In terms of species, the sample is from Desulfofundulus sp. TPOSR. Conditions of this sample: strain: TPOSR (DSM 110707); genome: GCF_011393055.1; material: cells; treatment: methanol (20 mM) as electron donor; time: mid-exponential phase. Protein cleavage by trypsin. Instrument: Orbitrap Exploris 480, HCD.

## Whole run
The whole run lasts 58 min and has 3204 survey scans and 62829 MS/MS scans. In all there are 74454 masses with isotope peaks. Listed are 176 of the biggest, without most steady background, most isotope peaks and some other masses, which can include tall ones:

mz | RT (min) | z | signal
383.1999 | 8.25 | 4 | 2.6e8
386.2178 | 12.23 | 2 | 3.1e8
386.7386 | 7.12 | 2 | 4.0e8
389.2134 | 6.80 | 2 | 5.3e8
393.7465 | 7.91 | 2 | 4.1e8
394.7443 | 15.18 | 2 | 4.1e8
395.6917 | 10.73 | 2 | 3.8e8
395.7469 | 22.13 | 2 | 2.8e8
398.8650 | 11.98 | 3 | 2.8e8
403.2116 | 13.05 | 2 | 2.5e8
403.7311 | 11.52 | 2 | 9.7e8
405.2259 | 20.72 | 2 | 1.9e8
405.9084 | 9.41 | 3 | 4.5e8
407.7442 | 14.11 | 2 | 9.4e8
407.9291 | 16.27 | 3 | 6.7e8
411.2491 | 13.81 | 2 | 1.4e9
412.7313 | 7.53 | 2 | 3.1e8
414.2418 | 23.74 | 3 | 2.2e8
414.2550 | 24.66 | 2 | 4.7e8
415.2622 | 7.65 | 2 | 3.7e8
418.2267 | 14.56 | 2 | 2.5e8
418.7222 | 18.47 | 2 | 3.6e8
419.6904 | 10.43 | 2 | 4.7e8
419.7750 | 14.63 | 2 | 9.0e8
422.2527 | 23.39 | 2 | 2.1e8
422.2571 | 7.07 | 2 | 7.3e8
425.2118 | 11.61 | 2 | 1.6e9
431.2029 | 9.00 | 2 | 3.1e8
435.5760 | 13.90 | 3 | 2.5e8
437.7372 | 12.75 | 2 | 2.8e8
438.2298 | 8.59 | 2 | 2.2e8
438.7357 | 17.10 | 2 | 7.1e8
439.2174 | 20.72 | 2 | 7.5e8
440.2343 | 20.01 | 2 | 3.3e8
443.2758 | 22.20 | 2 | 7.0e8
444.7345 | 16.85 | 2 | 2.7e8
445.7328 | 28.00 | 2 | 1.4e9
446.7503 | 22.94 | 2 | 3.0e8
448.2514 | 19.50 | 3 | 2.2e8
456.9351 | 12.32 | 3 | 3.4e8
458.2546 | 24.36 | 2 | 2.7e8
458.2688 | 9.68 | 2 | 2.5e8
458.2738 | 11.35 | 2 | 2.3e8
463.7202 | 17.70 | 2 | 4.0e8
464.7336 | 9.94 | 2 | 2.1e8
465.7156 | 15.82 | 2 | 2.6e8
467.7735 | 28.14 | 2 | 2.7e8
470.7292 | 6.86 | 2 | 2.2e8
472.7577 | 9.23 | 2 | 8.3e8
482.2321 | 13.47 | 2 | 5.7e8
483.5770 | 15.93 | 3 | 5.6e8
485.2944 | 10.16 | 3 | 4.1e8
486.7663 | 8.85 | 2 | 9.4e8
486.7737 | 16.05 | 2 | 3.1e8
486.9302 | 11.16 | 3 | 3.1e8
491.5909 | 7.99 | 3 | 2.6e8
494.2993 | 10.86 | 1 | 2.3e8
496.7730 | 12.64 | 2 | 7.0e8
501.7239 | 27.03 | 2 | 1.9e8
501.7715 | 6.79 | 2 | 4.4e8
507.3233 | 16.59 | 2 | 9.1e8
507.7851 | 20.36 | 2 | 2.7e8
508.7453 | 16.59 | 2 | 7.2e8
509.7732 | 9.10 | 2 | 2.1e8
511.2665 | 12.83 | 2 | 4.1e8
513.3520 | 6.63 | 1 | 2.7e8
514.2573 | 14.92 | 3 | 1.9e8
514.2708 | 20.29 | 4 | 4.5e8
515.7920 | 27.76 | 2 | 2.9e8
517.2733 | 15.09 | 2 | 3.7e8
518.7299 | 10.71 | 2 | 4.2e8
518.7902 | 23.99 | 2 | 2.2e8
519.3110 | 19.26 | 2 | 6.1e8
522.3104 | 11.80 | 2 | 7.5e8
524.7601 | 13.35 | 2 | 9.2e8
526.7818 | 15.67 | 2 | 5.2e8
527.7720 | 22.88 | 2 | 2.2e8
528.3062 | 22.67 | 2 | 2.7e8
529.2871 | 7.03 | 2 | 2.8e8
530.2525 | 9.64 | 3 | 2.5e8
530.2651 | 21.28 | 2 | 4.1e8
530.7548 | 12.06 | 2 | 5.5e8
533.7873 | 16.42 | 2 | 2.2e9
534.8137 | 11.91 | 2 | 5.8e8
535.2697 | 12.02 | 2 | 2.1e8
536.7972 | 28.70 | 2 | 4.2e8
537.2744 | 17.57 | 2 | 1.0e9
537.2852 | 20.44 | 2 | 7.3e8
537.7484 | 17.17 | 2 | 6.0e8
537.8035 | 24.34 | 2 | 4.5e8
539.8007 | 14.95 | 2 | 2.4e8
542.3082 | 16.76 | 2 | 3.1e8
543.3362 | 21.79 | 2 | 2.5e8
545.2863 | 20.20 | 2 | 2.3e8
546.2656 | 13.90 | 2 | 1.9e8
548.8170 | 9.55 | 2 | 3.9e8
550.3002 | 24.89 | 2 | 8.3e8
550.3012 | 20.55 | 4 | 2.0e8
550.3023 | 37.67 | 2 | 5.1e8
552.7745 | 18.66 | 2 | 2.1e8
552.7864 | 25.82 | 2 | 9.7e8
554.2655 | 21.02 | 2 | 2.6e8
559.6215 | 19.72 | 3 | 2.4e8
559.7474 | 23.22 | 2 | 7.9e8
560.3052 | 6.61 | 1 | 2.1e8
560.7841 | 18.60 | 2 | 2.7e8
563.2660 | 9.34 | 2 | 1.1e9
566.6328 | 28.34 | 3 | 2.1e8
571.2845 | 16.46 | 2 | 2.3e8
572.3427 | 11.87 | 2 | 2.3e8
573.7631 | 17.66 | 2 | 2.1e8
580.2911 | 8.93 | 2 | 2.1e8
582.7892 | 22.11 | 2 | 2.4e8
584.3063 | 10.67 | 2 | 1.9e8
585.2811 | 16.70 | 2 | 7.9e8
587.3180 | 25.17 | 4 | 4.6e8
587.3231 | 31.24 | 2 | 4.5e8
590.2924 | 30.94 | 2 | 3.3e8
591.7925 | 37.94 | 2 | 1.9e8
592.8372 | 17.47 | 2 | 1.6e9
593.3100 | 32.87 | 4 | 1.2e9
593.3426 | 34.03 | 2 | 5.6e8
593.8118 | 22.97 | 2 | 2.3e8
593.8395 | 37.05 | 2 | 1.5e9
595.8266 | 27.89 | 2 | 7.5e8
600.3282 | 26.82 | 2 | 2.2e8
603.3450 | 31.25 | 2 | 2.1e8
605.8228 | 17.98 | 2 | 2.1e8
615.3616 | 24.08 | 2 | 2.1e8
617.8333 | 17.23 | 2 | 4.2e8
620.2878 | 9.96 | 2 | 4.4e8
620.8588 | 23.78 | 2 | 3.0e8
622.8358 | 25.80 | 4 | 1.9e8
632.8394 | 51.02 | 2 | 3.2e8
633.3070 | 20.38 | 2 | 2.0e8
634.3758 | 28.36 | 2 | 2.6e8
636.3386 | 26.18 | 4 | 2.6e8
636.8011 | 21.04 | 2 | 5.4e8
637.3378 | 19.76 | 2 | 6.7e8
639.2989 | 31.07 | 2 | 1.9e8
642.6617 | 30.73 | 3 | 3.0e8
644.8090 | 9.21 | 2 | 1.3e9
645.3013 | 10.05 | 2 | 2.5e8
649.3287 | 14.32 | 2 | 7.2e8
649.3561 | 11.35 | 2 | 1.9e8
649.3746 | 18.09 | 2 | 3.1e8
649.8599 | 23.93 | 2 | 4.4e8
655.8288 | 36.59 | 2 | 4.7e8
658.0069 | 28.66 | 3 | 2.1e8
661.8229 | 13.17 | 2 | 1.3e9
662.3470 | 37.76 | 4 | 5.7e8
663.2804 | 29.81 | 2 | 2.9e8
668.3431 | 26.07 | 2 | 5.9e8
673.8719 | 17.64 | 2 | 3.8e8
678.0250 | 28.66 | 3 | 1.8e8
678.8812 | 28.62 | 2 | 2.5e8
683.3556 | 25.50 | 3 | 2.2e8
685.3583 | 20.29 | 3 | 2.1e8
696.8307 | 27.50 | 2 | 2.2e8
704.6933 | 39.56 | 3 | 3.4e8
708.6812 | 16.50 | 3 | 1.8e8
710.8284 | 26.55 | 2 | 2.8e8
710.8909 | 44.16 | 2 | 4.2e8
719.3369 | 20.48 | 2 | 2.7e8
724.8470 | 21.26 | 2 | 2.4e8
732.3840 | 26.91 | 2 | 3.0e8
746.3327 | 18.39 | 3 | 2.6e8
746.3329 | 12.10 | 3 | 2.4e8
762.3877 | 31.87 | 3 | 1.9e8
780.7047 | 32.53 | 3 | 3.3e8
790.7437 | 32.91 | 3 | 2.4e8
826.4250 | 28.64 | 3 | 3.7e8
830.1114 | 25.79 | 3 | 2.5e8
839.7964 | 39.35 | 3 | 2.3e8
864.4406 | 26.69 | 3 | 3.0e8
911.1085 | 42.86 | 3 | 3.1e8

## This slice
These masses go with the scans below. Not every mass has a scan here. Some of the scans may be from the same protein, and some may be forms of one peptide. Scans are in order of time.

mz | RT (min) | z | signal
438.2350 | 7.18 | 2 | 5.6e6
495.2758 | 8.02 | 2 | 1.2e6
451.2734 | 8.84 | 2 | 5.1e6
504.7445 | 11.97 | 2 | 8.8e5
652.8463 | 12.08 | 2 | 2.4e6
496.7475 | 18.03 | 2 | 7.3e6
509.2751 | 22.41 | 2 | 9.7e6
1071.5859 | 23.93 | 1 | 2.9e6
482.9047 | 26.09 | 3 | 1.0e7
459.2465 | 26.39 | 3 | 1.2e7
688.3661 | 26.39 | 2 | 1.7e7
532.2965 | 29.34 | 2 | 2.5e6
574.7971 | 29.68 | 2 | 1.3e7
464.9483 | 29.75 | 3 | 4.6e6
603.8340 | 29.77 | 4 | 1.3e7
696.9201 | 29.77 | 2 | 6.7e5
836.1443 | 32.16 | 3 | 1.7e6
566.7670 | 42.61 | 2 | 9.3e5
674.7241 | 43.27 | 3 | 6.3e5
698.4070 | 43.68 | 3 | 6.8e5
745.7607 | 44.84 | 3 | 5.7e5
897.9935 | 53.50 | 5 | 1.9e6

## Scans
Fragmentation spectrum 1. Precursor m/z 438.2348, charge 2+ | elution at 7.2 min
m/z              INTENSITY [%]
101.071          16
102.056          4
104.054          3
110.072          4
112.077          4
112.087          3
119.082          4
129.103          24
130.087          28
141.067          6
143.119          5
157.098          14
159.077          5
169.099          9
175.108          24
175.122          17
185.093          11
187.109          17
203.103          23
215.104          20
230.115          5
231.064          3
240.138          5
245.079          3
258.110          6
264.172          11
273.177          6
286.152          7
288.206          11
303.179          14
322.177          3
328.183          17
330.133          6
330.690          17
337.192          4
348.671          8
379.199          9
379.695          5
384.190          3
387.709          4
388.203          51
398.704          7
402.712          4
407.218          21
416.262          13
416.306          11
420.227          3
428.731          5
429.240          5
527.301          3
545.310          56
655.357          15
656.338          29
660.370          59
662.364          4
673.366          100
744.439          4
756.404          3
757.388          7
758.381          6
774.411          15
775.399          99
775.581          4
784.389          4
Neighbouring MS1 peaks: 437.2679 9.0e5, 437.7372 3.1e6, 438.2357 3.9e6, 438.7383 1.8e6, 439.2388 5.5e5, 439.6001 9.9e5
Labelled peaks: 175.122 = y1 +R | 303.179 = y2 +Q | 416.262 = y3 +I | 545.310 = y4 +E | 673.366 = y5 +Q | 337.192 = y5++ | 774.411 = y6 +T | 387.709 = y6++ | 203.103 = b2 +TT | 286.152 = y2-NH3 | 527.301 = y4-H2O | 655.357 = y5-H2O | 656.338 = y5-NH3 | 328.183 = y5-H2O++ | 756.404 = y6-H2O | 757.388 = y6-NH3 | 379.199 = y6-NH3++ | 185.093 = b2-H2O | 175.108 = a2 | 230.115 = internal-TQ | 258.110 = internal-QE | 101.071 = imm(Q) | 102.056 = imm(E) | 112.087 = imm(R-NH3)
Ranking:
- TTQEIQR, probability 99%
Protein: 3-isopropylmalate dehydrogenase (leuB, A0A1M6E4N2, Desulfofundulus thermosubterraneus)

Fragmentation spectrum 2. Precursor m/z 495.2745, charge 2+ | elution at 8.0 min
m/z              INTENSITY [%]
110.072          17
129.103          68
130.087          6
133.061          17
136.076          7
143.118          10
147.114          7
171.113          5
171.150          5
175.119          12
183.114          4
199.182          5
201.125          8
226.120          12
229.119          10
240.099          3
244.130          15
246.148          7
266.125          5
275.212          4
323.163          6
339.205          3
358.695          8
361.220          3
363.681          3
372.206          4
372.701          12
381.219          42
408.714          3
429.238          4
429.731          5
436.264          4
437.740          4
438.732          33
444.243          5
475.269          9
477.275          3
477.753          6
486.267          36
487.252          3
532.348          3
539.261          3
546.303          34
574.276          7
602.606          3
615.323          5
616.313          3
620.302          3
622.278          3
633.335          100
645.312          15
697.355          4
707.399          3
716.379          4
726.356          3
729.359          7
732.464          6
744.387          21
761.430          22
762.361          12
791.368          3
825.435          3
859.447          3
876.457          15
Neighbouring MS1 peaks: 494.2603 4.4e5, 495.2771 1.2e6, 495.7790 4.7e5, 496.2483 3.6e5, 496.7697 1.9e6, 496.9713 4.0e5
Labelled peaks: 175.119 = y1 +R | 361.220 = y3 +SV | 475.269 = y4 +N | 546.303 = y5 +A | 633.335 = y6 +S | 761.430 = y7 +K | 381.219 = y7++ | 876.457 = y8 +D | 438.732 = y8++ | 229.119 = b2 +LD | 444.243 = b4 +KS | 615.323 = y6-H2O | 616.313 = y6-NH3 | 372.701 = y7-NH3++ | 429.731 = y8-H2O++ | 339.205 = b3-H2O | 201.125 = a2 | 486.267 = precursor-H2O++ | 244.130 = internal-DK
Ranking:
- LDKSANSVR, probability 99%
Protein: Malate dehydrogenase (mdh, A0A1M6BJ77, Desulfofundulus thermosubterraneus)

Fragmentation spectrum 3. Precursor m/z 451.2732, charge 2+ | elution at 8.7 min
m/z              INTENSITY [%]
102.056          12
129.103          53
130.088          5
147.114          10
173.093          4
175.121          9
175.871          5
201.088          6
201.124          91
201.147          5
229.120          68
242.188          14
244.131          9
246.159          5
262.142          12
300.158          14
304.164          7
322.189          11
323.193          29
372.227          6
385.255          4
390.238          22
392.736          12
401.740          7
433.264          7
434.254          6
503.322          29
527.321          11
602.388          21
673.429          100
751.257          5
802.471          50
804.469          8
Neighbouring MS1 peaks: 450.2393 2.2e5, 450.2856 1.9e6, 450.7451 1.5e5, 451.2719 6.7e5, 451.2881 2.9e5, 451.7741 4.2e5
Labelled peaks: 147.114 = y1 +K | 262.142 = y2 +D | 390.238 = y3 +K | 503.322 = y4 +L | 602.388 = y5 +V | 673.429 = y6 +A | 802.471 = y7 +E | 401.740 = y7++ | 229.120 = b2 +VE | 300.158 = b3 +A | 129.103 = y1-H2O | 130.088 = y1-NH3 | 244.131 = y2-H2O | 372.227 = y3-H2O | 392.736 = y7-H2O++ | 201.124 = a2 | 173.093 = internal-EA-CO | 201.088 = internal-EA | 242.188 = internal-LK | 102.056 = imm(E)
Ranking:
- VEAVLKDK, probability 99%
Protein: Malate dehydrogenase (mdh, A0A1M6BJ77, Desulfofundulus thermosubterraneus)

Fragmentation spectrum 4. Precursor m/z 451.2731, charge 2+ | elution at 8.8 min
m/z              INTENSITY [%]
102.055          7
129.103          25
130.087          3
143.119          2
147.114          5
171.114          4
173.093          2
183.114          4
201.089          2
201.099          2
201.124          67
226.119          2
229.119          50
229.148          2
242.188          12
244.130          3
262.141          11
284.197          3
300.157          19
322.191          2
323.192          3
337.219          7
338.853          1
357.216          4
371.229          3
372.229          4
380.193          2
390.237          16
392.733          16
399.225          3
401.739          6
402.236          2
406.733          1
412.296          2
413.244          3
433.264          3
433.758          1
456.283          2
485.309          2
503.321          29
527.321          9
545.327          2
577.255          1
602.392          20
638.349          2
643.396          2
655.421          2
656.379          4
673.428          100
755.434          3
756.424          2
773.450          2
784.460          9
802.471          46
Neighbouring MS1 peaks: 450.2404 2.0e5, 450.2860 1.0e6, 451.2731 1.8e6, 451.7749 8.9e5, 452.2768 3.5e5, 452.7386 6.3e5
The same precursor as scan 3 and at about the same time. The peaks in common include scan 3's y1, y2, y3, y4, y5, y6, y7 and y7++.
Labelled peaks: 147.114 = y1 +K | 262.141 = y2 +D | 390.237 = y3 +K | 503.321 = y4 +L | 602.392 = y5 +V | 673.428 = y6 +A | 337.219 = y6++ | 802.471 = y7 +E | 401.739 = y7++ | 229.119 = b2 +VE | 300.157 = b3 +A | 399.225 = b4 +V | 755.434 = b7 +LKD | 129.103 = y1-H2O | 130.087 = y1-NH3 | 244.130 = y2-H2O | 372.229 = y3-H2O | 485.309 = y4-H2O | 655.421 = y6-H2O | 784.460 = y7-H2O | 392.733 = y7-H2O++ | 201.124 = a2 | 371.229 = a4 | 143.119 = internal-AV-CO | 171.114 = internal-AV | 173.093 = internal-EA-CO | 201.089 = internal-EA | 242.188 = internal-LK | 284.197 = internal-AVL | 357.216 = internal-LKD | 412.296 = internal-AVLK | 413.244 = internal-EAVL | 456.283 = internal-VLKD | 102.055 = imm(E)
Ranking:
- VEAVLKDK, probability 99%
Protein: Malate dehydrogenase (mdh, A0A1M6BJ77, Desulfofundulus thermosubterraneus)

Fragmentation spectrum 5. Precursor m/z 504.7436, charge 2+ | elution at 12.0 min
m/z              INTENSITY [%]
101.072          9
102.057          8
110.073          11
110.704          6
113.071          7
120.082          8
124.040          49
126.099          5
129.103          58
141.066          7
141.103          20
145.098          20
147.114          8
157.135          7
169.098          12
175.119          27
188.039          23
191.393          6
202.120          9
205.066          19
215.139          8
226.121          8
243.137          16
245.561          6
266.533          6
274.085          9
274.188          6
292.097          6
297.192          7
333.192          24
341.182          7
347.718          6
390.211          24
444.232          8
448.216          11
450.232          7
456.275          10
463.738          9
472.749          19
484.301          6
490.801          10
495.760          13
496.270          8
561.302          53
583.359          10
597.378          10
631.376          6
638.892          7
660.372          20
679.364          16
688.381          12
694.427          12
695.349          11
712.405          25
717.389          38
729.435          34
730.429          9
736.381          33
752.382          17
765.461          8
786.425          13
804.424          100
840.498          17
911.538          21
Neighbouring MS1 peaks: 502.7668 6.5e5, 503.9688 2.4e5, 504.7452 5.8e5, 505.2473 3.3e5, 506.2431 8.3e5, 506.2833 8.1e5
Labelled peaks: 175.119 = y1 +R | 333.192 = y3 +SA | 448.216 = y4 +D | 561.302 = y5 +L | 660.372 = y6 +V | 717.389 = y7 +G | 804.424 = y8 +S | 205.066 = b2 +GM(+15.99) | 292.097 = b3 +S | 786.425 = y8-H2O | 141.066 = b2-CH4SO | 274.085 = b3-H2O | 472.749 = precursor-CH4SO++
Ranking:
- GM(+15.99)SGVLDSAR, probability 99%
Protein: Malate dehydrogenase (mdh, A0A1M6BJ77, Desulfofundulus thermosubterraneus)

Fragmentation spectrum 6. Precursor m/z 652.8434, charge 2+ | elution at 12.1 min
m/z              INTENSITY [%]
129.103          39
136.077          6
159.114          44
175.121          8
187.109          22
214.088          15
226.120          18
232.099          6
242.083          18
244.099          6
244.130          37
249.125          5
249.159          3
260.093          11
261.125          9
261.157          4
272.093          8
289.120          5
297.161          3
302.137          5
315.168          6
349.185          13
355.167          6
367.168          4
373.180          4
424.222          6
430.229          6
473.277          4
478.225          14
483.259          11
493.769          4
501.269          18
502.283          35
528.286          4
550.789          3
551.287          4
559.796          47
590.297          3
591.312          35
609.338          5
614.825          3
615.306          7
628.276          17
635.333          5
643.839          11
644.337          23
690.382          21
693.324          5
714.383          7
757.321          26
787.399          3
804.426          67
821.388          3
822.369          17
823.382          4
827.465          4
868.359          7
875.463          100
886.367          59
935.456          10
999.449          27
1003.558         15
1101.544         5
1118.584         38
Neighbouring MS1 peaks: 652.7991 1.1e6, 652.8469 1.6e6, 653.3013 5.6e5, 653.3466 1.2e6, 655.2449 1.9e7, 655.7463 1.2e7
Labelled peaks: 175.121 = y1 +R | 349.185 = y3 +SS | 478.225 = y4 +E | 591.312 = y5 +L | 690.382 = y6 +V | 804.426 = y7 +N | 875.463 = y8 +A | 1003.558 = y9 +K | 502.283 = y9++ | 1118.584 = y10 +D | 559.796 = y10++ | 187.109 = b2 +SV | 302.137 = b3 +D | 430.229 = b4 +K | 501.269 = b5 +A | 714.383 = b7 +NV | 827.465 = b8 +L | 787.399 = y7-NH3 | 493.769 = y9-NH3++ | 550.789 = y10-H2O++ | 551.287 = y10-NH3++ | 483.259 = b5-H2O | 159.114 = a2 | 473.277 = a5 | 643.839 = precursor-H2O++ | 644.337 = precursor-NH3++ | 244.130 = internal-DK | 315.168 = internal-DKA
Ranking:
- SVDKANVLESSR, probability 90%
Protein: 3-isopropylmalate dehydrogenase (leuB, A0A1M6E4N2, Desulfofundulus thermosubterraneus)

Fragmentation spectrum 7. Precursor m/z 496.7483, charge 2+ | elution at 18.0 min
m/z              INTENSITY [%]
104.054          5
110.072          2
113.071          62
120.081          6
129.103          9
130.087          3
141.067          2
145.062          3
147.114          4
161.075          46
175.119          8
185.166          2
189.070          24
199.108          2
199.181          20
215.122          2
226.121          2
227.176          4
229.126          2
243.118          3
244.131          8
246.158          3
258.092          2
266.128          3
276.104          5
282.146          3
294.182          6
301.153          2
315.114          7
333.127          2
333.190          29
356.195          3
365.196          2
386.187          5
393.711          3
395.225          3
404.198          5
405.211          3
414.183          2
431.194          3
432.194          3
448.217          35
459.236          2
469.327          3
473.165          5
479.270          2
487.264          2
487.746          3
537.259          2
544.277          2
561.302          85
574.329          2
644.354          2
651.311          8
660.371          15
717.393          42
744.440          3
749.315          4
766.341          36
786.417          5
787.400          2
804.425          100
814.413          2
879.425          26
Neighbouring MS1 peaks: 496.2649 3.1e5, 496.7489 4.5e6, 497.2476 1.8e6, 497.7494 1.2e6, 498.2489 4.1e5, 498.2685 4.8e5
Against scan 5, the neutral mass is about 15.99 Da lighter. Shared peaks include that scan's y1, y3, y4, y5, y6, y7 and y8. Moved by the same mass: scan 5's b2 to 189.070, b3 to 276.104.
Labelled peaks: 175.119 = y1 +R | 246.158 = y2 +A | 333.190 = y3 +S | 448.217 = y4 +D | 561.302 = y5 +L | 660.371 = y6 +V | 717.393 = y7 +G | 804.425 = y8 +S | 189.070 = b2 +GM | 276.104 = b3 +S | 333.127 = b4 +G | 432.194 = b5 +V | 431.194 = y4-NH3 | 544.277 = y5-NH3 | 786.417 = y8-H2O | 787.400 = y8-NH3 | 393.711 = y8-H2O++ | 459.236 = y9-H2O++ | 258.092 = b3-H2O | 315.114 = b4-H2O | 414.183 = b5-H2O | 161.075 = a2 | 404.198 = a5 | 487.746 = precursor-H2O++ | 145.062 = internal-SG | 226.121 = internal-SGV-H2O | 244.131 = internal-SGV | 104.054 = imm(M)
Ranking:
- GMSGVLDSAR, probability 99%
Protein: Malate dehydrogenase (mdh, A0A1M6BJ77, Desulfofundulus thermosubterraneus)

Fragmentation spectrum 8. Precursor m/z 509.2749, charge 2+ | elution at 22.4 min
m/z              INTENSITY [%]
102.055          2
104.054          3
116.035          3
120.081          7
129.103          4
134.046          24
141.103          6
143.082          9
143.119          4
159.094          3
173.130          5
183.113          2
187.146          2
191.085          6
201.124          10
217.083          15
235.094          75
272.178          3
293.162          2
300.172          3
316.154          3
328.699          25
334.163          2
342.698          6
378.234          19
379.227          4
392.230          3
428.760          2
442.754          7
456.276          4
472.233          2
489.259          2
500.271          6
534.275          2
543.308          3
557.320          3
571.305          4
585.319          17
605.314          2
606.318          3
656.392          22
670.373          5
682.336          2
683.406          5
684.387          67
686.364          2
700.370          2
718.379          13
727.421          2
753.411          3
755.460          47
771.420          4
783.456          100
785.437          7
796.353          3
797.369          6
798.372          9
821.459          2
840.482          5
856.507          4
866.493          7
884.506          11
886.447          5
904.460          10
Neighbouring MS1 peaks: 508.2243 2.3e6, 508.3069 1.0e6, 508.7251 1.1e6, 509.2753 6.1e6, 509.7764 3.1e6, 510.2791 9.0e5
Labelled peaks: 134.046 = y1 +D | 235.094 = y2 +T | 334.163 = y3 +V | 718.379 = y6 +REV | 904.460 = y7 +W | 300.172 = b2 +LW | 456.276 = b3 +R | 585.319 = b4 +E | 293.162 = b4++ | 684.387 = b5 +V | 342.698 = b5++ | 783.456 = b6 +V | 392.230 = b6++ | 884.506 = b7 +T | 442.754 = b7++ | 116.035 = y1-H2O | 217.083 = y2-H2O | 316.154 = y3-H2O | 700.370 = y6-H2O | 886.447 = y7-H2O | 866.493 = b7-H2O | 272.178 = a2 | 557.320 = a4 | 656.392 = a5 | 755.460 = a6 | 856.507 = a7 | 500.271 = precursor-H2O++ | 173.130 = internal-VT-CO | 183.113 = internal-VT-H2O | 201.124 = internal-VT | 472.233 = internal-WRE | 571.305 = internal-WREV | 102.055 = imm(E) | 159.094 = imm(W)
Ranking:
- LWREVVTD, probability 99%
Protein: 3-isopropylmalate dehydrogenase (leuB, A0A1M6E4N2, Desulfofundulus thermosubterraneus)

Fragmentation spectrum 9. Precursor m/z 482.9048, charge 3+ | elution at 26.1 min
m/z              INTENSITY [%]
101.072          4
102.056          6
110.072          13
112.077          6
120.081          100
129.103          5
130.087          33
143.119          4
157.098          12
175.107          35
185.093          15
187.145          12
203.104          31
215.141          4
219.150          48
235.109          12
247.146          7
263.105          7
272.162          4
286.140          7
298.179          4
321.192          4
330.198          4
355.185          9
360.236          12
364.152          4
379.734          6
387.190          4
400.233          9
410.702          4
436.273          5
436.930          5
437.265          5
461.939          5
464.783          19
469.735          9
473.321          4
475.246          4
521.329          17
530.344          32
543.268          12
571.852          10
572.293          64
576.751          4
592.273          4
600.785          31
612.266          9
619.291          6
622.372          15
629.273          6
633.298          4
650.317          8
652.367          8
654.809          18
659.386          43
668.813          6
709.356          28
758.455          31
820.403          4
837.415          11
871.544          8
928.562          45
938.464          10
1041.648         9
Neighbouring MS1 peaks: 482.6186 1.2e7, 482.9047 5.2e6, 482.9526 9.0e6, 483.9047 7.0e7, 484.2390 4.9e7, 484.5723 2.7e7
Labelled peaks: 475.246 = y3 +NWR | 572.293 = y4 +P | 709.356 = y5 +H | 355.185 = y5++ | 837.415 = y6 +Q | 938.464 = y7 +T | 469.735 = y7++ | 543.268 = y8++ +F | 600.785 = y9++ +D | 650.317 = y10++ +V | 247.146 = b2 +FV | 410.702 = y6-NH3++ | 592.273 = b5-H2O | 219.150 = a2 | 364.152 = internal-DFT | 101.072 = imm(Q) | 110.072 = imm(H) | 120.081 = imm(F)
Ranking:
- FVDFTQHPNWR, probability 99%
Protein: Phosphoribosylformylglycinamidine synthase subunit PurQ (purQ, A0A1M6J4J2, Desulfofundulus thermosubterraneus)
Further peaks fit a co-eluting peptide: TTTTIGLVEGLGKR (3+, m/z 482.62): 203.104 = b2 | 360.236 = y3 | 473.321 = y4 | 530.344 = y5 | 659.386 = y6 | 758.455 = y7 | 871.544 = y8 | 928.562 = y9 | 1041.648 = y10

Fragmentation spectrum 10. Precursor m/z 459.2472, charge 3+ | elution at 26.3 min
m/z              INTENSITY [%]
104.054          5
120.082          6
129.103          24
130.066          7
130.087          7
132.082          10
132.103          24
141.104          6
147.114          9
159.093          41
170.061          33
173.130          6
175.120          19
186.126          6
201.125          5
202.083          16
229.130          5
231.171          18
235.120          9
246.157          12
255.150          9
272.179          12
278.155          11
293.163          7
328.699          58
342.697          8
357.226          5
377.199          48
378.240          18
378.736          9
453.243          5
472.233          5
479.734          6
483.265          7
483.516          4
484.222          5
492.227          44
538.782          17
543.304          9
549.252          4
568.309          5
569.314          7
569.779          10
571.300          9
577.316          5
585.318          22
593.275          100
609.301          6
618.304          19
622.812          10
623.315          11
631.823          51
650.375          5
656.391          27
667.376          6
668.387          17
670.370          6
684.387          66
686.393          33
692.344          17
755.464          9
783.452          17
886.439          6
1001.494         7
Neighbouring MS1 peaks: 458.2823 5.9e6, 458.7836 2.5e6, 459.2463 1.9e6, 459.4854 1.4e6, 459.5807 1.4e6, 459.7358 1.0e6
Compared with scan 8, the neutral mass is about 358.18 Da heavier. The peaks in common include that scan's b4, b4++, b5, b5++ and b6. Shifted by that mass: that scan's y1 to 492.227 (y4 here), y2 to 593.275 (y5 here), y3 to 692.344 (y6 here).
Labelled peaks: 175.120 = y1 +R | 246.157 = y2 +A | 377.199 = y3 +M | 492.227 = y4 +D | 593.275 = y5 +T | 692.344 = y6 +V | 538.782 = y9++ +REV | 631.823 = y10++ +W | 585.318 = b4 | 293.163 = b4++ | 684.387 = b5 +V | 342.697 = b5++ | 783.452 = b6 +V | 229.130 = y2-NH3 | 622.812 = y10-H2O++ | 623.315 = y10-NH3++ | 272.179 = a2 | 656.391 = a5 | 755.464 = a6 | 453.243 = precursor-H2O+++ | 173.130 = internal-VT-CO | 201.125 = internal-VT | 472.233 = internal-WRE | 571.300 = internal-WREV | 104.054 = imm(M) | 159.093 = imm(W)
Ranking:
- LWREVVTDMAR, probability 99%
Protein: 3-isopropylmalate dehydrogenase (leuB, A0A1M6E4N2, Desulfofundulus thermosubterraneus)

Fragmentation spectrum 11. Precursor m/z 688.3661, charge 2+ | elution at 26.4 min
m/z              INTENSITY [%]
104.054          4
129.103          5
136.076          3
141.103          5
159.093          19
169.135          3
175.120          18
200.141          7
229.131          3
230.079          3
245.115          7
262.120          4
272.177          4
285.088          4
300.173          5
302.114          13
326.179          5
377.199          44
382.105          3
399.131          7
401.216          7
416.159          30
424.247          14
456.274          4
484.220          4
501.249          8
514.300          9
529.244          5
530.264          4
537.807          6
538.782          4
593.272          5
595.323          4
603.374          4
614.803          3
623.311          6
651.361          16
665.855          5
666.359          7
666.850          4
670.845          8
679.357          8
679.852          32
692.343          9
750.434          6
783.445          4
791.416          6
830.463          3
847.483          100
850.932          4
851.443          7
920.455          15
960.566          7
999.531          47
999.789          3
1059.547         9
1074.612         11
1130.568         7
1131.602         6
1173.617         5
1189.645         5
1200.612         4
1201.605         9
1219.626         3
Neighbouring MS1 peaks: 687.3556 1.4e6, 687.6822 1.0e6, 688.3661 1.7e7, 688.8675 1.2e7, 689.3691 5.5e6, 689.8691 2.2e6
The same neutral mass as scan 10, in a different charge state and at about the same time. Shared peaks include that scan's y1, y3, y5, y6 and y9++.
Labelled peaks: 175.120 = y1 +R | 377.199 = y3 +MA | 593.272 = y5 +TD | 692.343 = y6 +V | 791.416 = y7 +V | 920.455 = y8 +E | 538.782 = y9++ +R | 300.173 = b2 +LW | 456.274 = b3 +R | 999.531 = b8 | 1130.568 = b9 +M | 1201.605 = b10 +A | 229.131 = y2-NH3 | 530.264 = y9-NH3++ | 623.311 = y10-NH3++ | 272.177 = a2 | 1173.617 = a10 | 679.357 = precursor-H2O++ | 679.852 = precursor-NH3++ | 104.054 = imm(M) | 159.093 = imm(W)
Ranking:
- LWREVVTDMAR, probability 99%
Protein: 3-isopropylmalate dehydrogenase (leuB, A0A1M6E4N2, Desulfofundulus thermosubterraneus)

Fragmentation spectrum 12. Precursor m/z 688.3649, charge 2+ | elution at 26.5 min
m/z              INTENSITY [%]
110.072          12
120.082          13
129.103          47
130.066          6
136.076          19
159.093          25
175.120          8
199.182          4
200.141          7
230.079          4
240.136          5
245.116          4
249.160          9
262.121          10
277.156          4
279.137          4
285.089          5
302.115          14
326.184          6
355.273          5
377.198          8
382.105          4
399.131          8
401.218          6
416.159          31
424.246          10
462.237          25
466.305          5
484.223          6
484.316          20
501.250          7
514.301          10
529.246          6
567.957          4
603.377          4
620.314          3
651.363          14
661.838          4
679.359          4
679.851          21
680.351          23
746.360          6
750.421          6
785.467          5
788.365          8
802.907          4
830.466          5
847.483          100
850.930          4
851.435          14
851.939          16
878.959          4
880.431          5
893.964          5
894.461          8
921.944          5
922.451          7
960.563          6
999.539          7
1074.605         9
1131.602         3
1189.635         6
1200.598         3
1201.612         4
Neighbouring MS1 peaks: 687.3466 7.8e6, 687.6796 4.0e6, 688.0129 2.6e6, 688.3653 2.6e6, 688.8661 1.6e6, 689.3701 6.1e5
Labelled peaks: 245.116 = y2 +PE | 401.218 = y3 +R | 514.301 = y4 +L | 651.363 = y5 +H | 326.184 = y5++ | 750.421 = y6 +V | 847.483 = y7 +P | 424.246 = y7++ | 960.563 = y8 +L | 1074.605 = y9 +N | 1189.635 = y10 +D | 302.115 = b2 +WD | 416.159 = b3 +N | 529.246 = b4 +L | 1131.602 = b9 | 830.466 = y7-NH3 | 399.131 = b3-NH3 | 501.250 = a4 | 679.359 = precursor-H2O++ | 679.851 = precursor-NH3++ | 230.079 = internal-DN | 603.377 = internal-PVHLR | 110.072 = imm(H) | 159.093 = imm(W) | 680.351 = precursor-NH3++ isotope
Ranking:
- WDNLPVHLRPE, probability 99%
Protein: 3-isopropylmalate dehydrogenase (leuB, A0A1M6E4N2, Desulfofundulus thermosubterraneus)

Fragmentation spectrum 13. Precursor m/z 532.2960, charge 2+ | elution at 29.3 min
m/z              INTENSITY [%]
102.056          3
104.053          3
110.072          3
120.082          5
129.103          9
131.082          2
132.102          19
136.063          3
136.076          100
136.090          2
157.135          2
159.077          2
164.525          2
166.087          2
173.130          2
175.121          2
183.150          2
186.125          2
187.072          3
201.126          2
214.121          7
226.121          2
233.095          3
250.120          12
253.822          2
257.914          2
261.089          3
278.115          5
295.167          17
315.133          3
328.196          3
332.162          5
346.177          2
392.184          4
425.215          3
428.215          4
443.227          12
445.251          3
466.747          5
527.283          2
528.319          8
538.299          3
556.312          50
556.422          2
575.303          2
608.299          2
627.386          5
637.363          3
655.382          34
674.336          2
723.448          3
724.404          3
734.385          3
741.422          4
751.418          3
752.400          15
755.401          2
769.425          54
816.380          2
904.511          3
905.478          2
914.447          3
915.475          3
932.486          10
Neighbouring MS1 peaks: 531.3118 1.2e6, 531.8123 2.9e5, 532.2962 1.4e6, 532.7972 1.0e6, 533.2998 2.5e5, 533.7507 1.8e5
Labelled peaks: 132.102 = y1 +L | 295.167 = y2 +Y | 186.125 = b2 +KG | 443.227 = b5 +GAE | 556.312 = b6 +I | 655.382 = b7 +V | 328.196 = b7++ | 769.425 = b8 +N | 932.486 = b9 +Y | 466.747 = b9++ | 392.184 = y3-NH3 | 226.121 = b3-NH3 | 425.215 = b5-H2O | 538.299 = b6-H2O | 751.418 = b8-H2O | 752.400 = b8-NH3 | 528.319 = a6 | 627.386 = a7 | 214.121 = internal-VN | 250.120 = internal-NY-CO | 278.115 = internal-NY | 315.133 = internal-GGAE | 102.056 = imm(E) | 136.076 = imm(Y)
Ranking:
- KGGAEIVNYL, probability 99%
Protein: Malate dehydrogenase (mdh, A0A1M6BJ77, Desulfofundulus thermosubterraneus)

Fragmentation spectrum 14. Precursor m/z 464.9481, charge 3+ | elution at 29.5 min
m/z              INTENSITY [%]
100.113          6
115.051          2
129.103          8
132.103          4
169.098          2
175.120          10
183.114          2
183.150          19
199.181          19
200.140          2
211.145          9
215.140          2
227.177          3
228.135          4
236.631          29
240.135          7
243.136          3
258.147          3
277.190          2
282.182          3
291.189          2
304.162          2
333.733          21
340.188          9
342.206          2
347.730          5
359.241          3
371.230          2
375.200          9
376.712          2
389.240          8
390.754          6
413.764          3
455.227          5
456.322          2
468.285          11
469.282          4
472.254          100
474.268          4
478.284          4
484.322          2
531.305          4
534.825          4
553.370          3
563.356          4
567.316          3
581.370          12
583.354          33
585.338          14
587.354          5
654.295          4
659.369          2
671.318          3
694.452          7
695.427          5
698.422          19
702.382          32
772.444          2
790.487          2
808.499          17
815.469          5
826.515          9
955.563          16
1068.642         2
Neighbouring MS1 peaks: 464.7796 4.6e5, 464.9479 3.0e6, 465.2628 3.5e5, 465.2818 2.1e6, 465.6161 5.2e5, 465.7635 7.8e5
Labelled peaks: 175.120 = y1 +R | 304.162 = y2 +E | 375.200 = y3 +A | 472.254 = y4 +P | 236.631 = y4++ | 585.338 = y5 +I | 698.422 = y6 +L | 826.515 = y7 +K | 413.764 = y7++ | 955.563 = y8 +E | 478.284 = y8++ | 1068.642 = y9 +I | 534.825 = y9++ | 583.354 = y10++ +P | 389.240 = y10+++ | 115.051 = b2 +GG | 228.135 = b3 +I | 567.316 = b6 +PIE | 808.499 = b8 +KL | 455.227 = y4-NH3 | 469.282 = y8-H2O++ | 790.487 = b8-H2O | 200.140 = a3 | 169.098 = internal-PA | 183.150 = internal-IP-CO | 199.181 = internal-LI-CO | 211.145 = internal-IP | 215.140 = internal-IE-CO | 227.177 = internal-LI | 240.135 = internal-EK-H2O | 243.136 = internal-IE | 258.147 = internal-EK | 282.182 = internal-IPA | 340.188 = internal-PIE | 371.230 = internal-IEK | 468.285 = internal-PIEK | 581.370 = internal-PIEKL | 694.452 = internal-PIEKLI
Ranking:
- GGIPIEKLIPAER, probability 99%
Protein: Malate dehydrogenase (mdh, A0A1M6BJ77, Desulfofundulus thermosubterraneus)

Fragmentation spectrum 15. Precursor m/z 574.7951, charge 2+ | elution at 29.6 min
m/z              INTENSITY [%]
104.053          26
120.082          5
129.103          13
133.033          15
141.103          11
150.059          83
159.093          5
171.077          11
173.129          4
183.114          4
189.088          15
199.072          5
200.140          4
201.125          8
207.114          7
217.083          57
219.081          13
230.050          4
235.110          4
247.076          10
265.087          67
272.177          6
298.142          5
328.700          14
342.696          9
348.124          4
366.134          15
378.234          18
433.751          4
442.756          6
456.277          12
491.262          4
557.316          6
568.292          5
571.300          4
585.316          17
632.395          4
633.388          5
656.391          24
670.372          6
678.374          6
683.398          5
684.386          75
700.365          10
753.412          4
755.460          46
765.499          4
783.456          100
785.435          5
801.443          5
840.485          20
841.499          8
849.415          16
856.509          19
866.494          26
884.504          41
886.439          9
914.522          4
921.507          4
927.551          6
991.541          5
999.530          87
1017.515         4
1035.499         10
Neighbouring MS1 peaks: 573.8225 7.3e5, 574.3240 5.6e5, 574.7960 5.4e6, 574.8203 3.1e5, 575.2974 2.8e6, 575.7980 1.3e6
Compared with scan 8, the neutral mass is about 131.04 Da heavier. Shared peaks include scan 8's b3, b4, b5, b5++, b6, b7 and b7++. Shifted by that mass: scan 8's y1 to 265.087 (y2 here), y2 to 366.134 (y3 here), y6 to 849.415 (y7 here), y7 to 1035.499 (y8 here).
Labelled peaks: 150.059 = y1 +M | 265.087 = y2 +D | 366.134 = y3 +T | 849.415 = y7 | 1035.499 = y8 +W | 456.277 = b3 +LWR | 585.316 = b4 +E | 684.386 = b5 +V | 342.696 = b5++ | 783.456 = b6 +V | 884.504 = b7 +T | 442.756 = b7++ | 999.530 = b8 +D | 247.076 = y2-H2O | 348.124 = y3-H2O | 568.292 = b4-NH3 | 866.494 = b7-H2O | 433.751 = b7-H2O++ | 491.262 = b8-H2O++ | 272.177 = a2 | 656.391 = a5 | 755.460 = a6 | 856.509 = a7 | 173.129 = internal-VT-CO | 183.114 = internal-VT-H2O | 189.088 = internal-TD-CO | 199.072 = internal-TD-H2O | 201.125 = internal-VT | 217.083 = internal-TD | 571.300 = internal-WREV | 104.053 = imm(M) | 159.093 = imm(W)
Ranking:
- LWREVVTDM, probability 99%
Protein: 3-isopropylmalate dehydrogenase (leuB, A0A1M6E4N2, Desulfofundulus thermosubterraneus)

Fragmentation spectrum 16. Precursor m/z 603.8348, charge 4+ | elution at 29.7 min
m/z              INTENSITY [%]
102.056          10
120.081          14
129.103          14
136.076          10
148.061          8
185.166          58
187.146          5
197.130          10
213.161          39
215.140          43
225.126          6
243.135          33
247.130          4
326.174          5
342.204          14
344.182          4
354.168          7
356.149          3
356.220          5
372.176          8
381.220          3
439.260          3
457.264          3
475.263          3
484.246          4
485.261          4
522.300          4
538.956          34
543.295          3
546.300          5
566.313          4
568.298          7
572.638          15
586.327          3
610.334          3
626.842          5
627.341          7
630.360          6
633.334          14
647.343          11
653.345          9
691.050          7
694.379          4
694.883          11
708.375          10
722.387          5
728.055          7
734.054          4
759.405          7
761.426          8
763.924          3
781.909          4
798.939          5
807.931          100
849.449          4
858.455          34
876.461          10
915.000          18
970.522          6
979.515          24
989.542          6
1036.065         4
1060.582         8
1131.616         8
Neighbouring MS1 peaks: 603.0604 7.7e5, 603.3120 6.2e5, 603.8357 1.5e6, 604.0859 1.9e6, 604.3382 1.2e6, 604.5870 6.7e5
Against scan 2, this peptide measures about 1422.78 Da heavier. Shared peaks include that scan's y4, y5, y6, y7, y7++ and y8.
Labelled peaks: 475.263 = y4 | 546.300 = y5 +A | 633.334 = y6 +S | 761.426 = y7 +K | 381.220 = y7++ | 876.461 = y8 +D | 989.542 = y9 +L | 1060.582 = y10 +A | 1131.616 = y11 +A | 566.313 = y11++ | 630.360 = y12++ +K | 694.883 = y13++ +E | 759.405 = y14++ +E | 807.931 = y15++ +P | 538.956 = y15+++ | 858.455 = y16++ +T | 572.638 = y16+++ | 915.000 = y17++ +L | 610.334 = y17+++ | 979.515 = y18++ +E | 653.345 = y18+++ | 1036.065 = y19++ +I | 691.050 = y19+++ | 734.054 = y20+++ +E | 213.161 = b2 +VL | 342.204 = b3 +E | 849.449 = y16-H2O++ | 970.522 = y18-H2O++ | 185.166 = a2 | 187.146 = internal-LT-CO | 197.130 = internal-LT-H2O | 215.140 = internal-LT | 225.126 = internal-LE-H2O | 243.135 = internal-LE | 326.174 = internal-ELT-H2O | 344.182 = internal-ELT | 354.168 = internal-EIE-H2O | 356.149 = internal-PEE | 356.220 = internal-LEI | 372.176 = internal-EIE | 484.246 = internal-PEEK | 485.261 = internal-LEIE | 102.056 = imm(E)
Ranking:
- VLEIELTPEEKAALDKSANSVR, probability 99%
Protein: Malate dehydrogenase (mdh, A0A1M6BJ77, Desulfofundulus thermosubterraneus)

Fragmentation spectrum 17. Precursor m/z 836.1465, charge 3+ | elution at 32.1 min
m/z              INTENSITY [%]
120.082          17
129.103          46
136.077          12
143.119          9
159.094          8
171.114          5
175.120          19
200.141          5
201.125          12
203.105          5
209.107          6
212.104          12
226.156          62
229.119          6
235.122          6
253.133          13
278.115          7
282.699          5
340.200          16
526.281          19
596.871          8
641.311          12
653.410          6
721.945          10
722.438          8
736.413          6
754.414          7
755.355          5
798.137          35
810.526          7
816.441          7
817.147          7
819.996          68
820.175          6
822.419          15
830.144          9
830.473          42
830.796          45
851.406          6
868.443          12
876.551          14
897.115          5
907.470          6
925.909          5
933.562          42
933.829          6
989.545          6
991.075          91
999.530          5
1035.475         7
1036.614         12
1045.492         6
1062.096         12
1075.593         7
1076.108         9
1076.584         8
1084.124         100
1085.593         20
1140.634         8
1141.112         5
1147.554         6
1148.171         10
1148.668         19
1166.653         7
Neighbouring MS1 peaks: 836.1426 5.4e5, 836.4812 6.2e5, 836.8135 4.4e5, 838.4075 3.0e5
Labelled peaks: 175.120 = y1 +R | 810.526 = y8 | 1036.614 = y10 +PE | 596.871 = y11++ +R | 653.410 = y12++ +L | 721.945 = y13++ +H | 819.996 = y15++ +PV | 876.551 = y16++ +L | 933.562 = y17++ +N | 991.075 = y18++ +D | 1084.124 = y19++ +W | 1148.171 = y20++ +K | 212.104 = b3 +GGP | 340.200 = b4 +K | 526.281 = b5 +W | 641.311 = b6 +D | 755.355 = b7 +N | 868.443 = b8 +L | 1166.653 = b22++ | 1075.593 = y19-NH3++ | 851.406 = b8-NH3 | 830.144 = precursor-H2O+++ | 830.473 = precursor-NH3+++ | 226.156 = internal-PK | 159.094 = imm(W) | 1148.668 = y20++ isotope
Ranking:
- GGPKWDNLPVHLRPEAGALLPLR, probability 99%
Protein: 3-isopropylmalate dehydrogenase (leuB, A0A1M6E4N2, Desulfofundulus thermosubterraneus)

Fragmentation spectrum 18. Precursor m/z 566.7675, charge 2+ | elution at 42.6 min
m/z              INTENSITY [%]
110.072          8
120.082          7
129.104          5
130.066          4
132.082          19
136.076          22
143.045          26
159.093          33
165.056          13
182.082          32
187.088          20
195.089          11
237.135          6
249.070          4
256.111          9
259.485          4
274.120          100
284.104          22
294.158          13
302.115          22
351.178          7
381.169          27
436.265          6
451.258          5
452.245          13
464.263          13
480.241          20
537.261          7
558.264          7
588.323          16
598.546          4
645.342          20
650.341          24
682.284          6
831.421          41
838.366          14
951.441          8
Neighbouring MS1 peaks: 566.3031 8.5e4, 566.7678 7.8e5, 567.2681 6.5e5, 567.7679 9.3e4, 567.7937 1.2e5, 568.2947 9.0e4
Labelled peaks: 182.082 = y1 +Y | 451.258 = y4 +VGL | 588.323 = y5 +H | 645.342 = y6 +G | 831.421 = y7 +W | 302.115 = b2 +DW | 682.284 = b5 +WGH | 838.366 = b7 +VG | 951.441 = b8 +L | 284.104 = b2-H2O | 274.120 = a2 | 558.264 = precursor-NH3++ | 195.089 = internal-GH | 237.135 = internal-HV | 294.158 = internal-GHV | 351.178 = internal-GHVG | 381.169 = internal-WGH | 480.241 = internal-WGHV | 110.072 = imm(H) | 136.076 = imm(Y) | 159.093 = imm(W)
Ranking:
- DWWGHVGLY, probability 99%
Protein: Sporulation and spore germination (SAMN02745219_00372, A0A1M6BBS1, Desulfofundulus thermosubterraneus)

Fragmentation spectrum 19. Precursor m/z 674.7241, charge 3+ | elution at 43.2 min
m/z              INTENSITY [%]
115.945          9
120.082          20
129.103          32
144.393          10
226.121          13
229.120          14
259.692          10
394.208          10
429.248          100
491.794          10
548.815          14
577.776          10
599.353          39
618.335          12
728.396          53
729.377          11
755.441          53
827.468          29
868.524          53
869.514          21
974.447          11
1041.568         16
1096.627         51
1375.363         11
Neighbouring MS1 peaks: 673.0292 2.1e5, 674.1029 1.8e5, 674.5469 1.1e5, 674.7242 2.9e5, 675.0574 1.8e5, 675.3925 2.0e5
Labelled peaks: 429.248 = y4 | 599.353 = y6 +GI | 728.396 = y7 +E | 827.468 = y8 +V | 1041.568 = y10 +DV | 755.441 = b7 | 868.524 = b8 +L | 1096.627 = b10 +ID | 548.815 = b10++ | 129.103 = y1-H2O | 226.121 = internal-PQ | 229.120 = internal-DI
Ranking:
- KELGDIVLIDVVEGIPQGK, probability 90%
Protein: Malate dehydrogenase (mdh, A0A1M6BJ77, Desulfofundulus thermosubterraneus)

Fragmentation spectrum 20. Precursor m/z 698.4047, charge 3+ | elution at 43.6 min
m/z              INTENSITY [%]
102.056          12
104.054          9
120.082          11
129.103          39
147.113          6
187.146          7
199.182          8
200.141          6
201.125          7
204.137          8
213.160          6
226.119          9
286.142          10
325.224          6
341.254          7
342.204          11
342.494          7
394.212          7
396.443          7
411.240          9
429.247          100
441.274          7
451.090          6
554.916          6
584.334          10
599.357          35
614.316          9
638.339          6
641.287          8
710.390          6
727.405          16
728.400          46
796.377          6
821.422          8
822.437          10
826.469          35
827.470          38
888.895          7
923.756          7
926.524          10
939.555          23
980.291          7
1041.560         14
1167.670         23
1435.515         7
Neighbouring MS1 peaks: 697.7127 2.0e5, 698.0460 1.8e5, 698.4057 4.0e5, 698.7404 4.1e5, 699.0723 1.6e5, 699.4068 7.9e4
Relative to scan 19, this peptide measures about 71.04 Da heavier. Shared peaks include that scan's y4, y6, y7, y8 and y10. Moved by the same mass, divided by the ion's charge: scan 19's b7 to 826.469 (b8 here), b8 to 939.555 (b9 here), b10 to 1167.670 (b11 here), b10++ to 584.334 (b11++ here).
Labelled peaks: 147.113 = y1 +K | 204.137 = y2 +G | 429.247 = y4 +PQ | 599.357 = y6 +GI | 728.400 = y7 +E | 827.470 = y8 +V | 926.524 = y9 +V | 1041.560 = y10 +D | 200.141 = b2 +AK | 614.316 = b6 | 727.405 = b7 +I | 826.469 = b8 +V | 939.555 = b9 +L | 1167.670 = b11 +ID | 584.334 = b11++ | 129.103 = y1-H2O | 411.240 = y4-H2O | 710.390 = y7-H2O | 213.160 = internal-IV | 226.119 = internal-PQ | 286.142 = internal-LGD | 342.204 = internal-LID | 441.274 = internal-DIVL | 102.056 = imm(E)
Ranking:
- AKELGDIVLIDVVEGIPQGK, probability 99%
Protein: Malate dehydrogenase (mdh, A0A1M6BJ77, Desulfofundulus thermosubterraneus)

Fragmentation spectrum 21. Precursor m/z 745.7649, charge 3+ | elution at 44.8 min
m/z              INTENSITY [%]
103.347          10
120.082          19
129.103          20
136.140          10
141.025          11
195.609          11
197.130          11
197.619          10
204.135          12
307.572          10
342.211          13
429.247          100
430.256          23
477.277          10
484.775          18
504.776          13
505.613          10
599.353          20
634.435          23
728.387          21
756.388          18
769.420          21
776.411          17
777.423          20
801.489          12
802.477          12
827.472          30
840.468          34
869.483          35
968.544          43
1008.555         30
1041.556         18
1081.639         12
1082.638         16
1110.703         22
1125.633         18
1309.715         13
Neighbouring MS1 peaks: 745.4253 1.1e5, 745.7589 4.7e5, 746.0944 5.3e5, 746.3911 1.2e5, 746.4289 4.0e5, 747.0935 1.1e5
Against scan 20, the neutral mass is about 142.08 Da heavier. Recurring here: that scan's y2, y4, y6, y7, y8 and y10. Shifted by that mass: that scan's b6 to 756.388 (b8 here), b7 to 869.483 (b9 here), b8 to 968.544 (b10 here), b9 to 1081.639 (b11 here).
Labelled peaks: 204.135 = y2 +GK | 429.247 = y4 +PQ | 599.353 = y6 +GI | 728.387 = y7 +E | 827.472 = y8 +V | 1041.556 = y10 +DV | 342.211 = b4 | 756.388 = b8 | 869.483 = b9 +I | 968.544 = b10 +V | 484.775 = b10++ | 1081.639 = b11 +L | 1309.715 = b13 +ID | 129.103 = y1-H2O | 1082.638 = b11 isotope
Ranking:
- AAAKELGDIVLIDVVEGIPQGK, probability 99%
Protein: Malate dehydrogenase (mdh, A0A1M6BJ77, Desulfofundulus thermosubterraneus)

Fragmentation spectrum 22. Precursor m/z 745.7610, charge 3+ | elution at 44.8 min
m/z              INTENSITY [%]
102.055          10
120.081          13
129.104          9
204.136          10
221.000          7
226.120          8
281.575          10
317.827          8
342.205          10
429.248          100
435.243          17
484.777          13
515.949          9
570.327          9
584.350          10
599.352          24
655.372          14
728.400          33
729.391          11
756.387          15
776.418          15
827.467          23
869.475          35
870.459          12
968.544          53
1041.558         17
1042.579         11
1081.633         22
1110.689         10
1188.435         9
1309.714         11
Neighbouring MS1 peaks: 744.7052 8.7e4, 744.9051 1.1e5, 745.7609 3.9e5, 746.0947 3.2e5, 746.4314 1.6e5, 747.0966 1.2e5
The same precursor as scan 21 and at about the same time. The peaks in common include scan 21's b10++, b11, y2, y4, y6, y7, y8 and y10.
Labelled peaks: 204.136 = y2 +GK | 429.248 = y4 +PQ | 599.352 = y6 +GI | 728.400 = y7 +E | 827.467 = y8 +V | 1041.558 = y10 +DV | 584.350 = b6 | 756.387 = b8 +GD | 869.475 = b9 +I | 435.243 = b9++ | 968.544 = b10 +V | 484.777 = b10++ | 1081.633 = b11 +L | 655.372 = b13++ +ID | 129.104 = y1-H2O | 226.120 = internal-PQ | 342.205 = internal-LID | 102.055 = imm(E)
Ranking:
- AAAKELGDIVLIDVVEGIPQGK, probability 99%
Protein: Malate dehydrogenase (mdh, A0A1M6BJ77, Desulfofundulus thermosubterraneus)

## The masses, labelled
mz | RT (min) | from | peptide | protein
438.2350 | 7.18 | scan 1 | TTQEIQR | leuB
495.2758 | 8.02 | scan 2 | LDKSANSVR | mdh
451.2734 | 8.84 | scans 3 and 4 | VEAVLKDK | mdh
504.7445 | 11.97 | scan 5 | GM(+15.99)SGVLDSAR | mdh
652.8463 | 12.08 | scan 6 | SVDKANVLESSR | leuB
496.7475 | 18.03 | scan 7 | GMSGVLDSAR | mdh
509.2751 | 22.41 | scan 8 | LWREVVTD | leuB
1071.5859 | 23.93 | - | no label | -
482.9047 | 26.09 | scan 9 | FVDFTQHPNWR | purQ
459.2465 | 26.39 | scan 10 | LWREVVTDMAR | leuB
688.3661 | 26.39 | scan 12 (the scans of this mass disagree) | WDNLPVHLRPE | leuB
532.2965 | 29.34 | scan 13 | KGGAEIVNYL | mdh
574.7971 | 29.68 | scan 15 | LWREVVTDM | leuB
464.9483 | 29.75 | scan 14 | GGIPIEKLIPAER | mdh
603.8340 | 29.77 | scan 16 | VLEIELTPEEKAALDKSANSVR | mdh
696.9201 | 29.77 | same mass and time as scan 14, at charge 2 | GGIPIEKLIPAER | mdh
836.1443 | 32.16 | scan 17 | GGPKWDNLPVHLRPEAGALLPLR | leuB
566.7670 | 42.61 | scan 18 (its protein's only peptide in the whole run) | DWWGHVGLY | Sporulation and spore germination (A0A1M6BBS1) (rests on one peptide)
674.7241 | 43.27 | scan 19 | KELGDIVLIDVVEGIPQGK | mdh
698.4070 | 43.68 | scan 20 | AKELGDIVLIDVVEGIPQGK | mdh
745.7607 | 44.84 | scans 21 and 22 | AAAKELGDIVLIDVVEGIPQGK | mdh
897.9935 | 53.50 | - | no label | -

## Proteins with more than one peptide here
- Scans 1, 6, 8, 10, 11, 12, 15 and 17: 7 peptides of 3-isopropylmalate dehydrogenase (leuB, A0A1M6E4N2, Desulfofundulus thermosubterraneus). These scans cover residues 75-97, 164-170 and 188-210 of its 361 residues.
- Scans 2, 3, 4, 5, 7, 13, 14, 16, 19, 20, 21 and 22: 9 peptides of Malate dehydrogenase (mdh, A0A1M6BJ77, Desulfofundulus thermosubterraneus). These scans cover residues 22-43, 143-152, 190-202, 212-221, 238-245 and 280-301 of its 310 residues.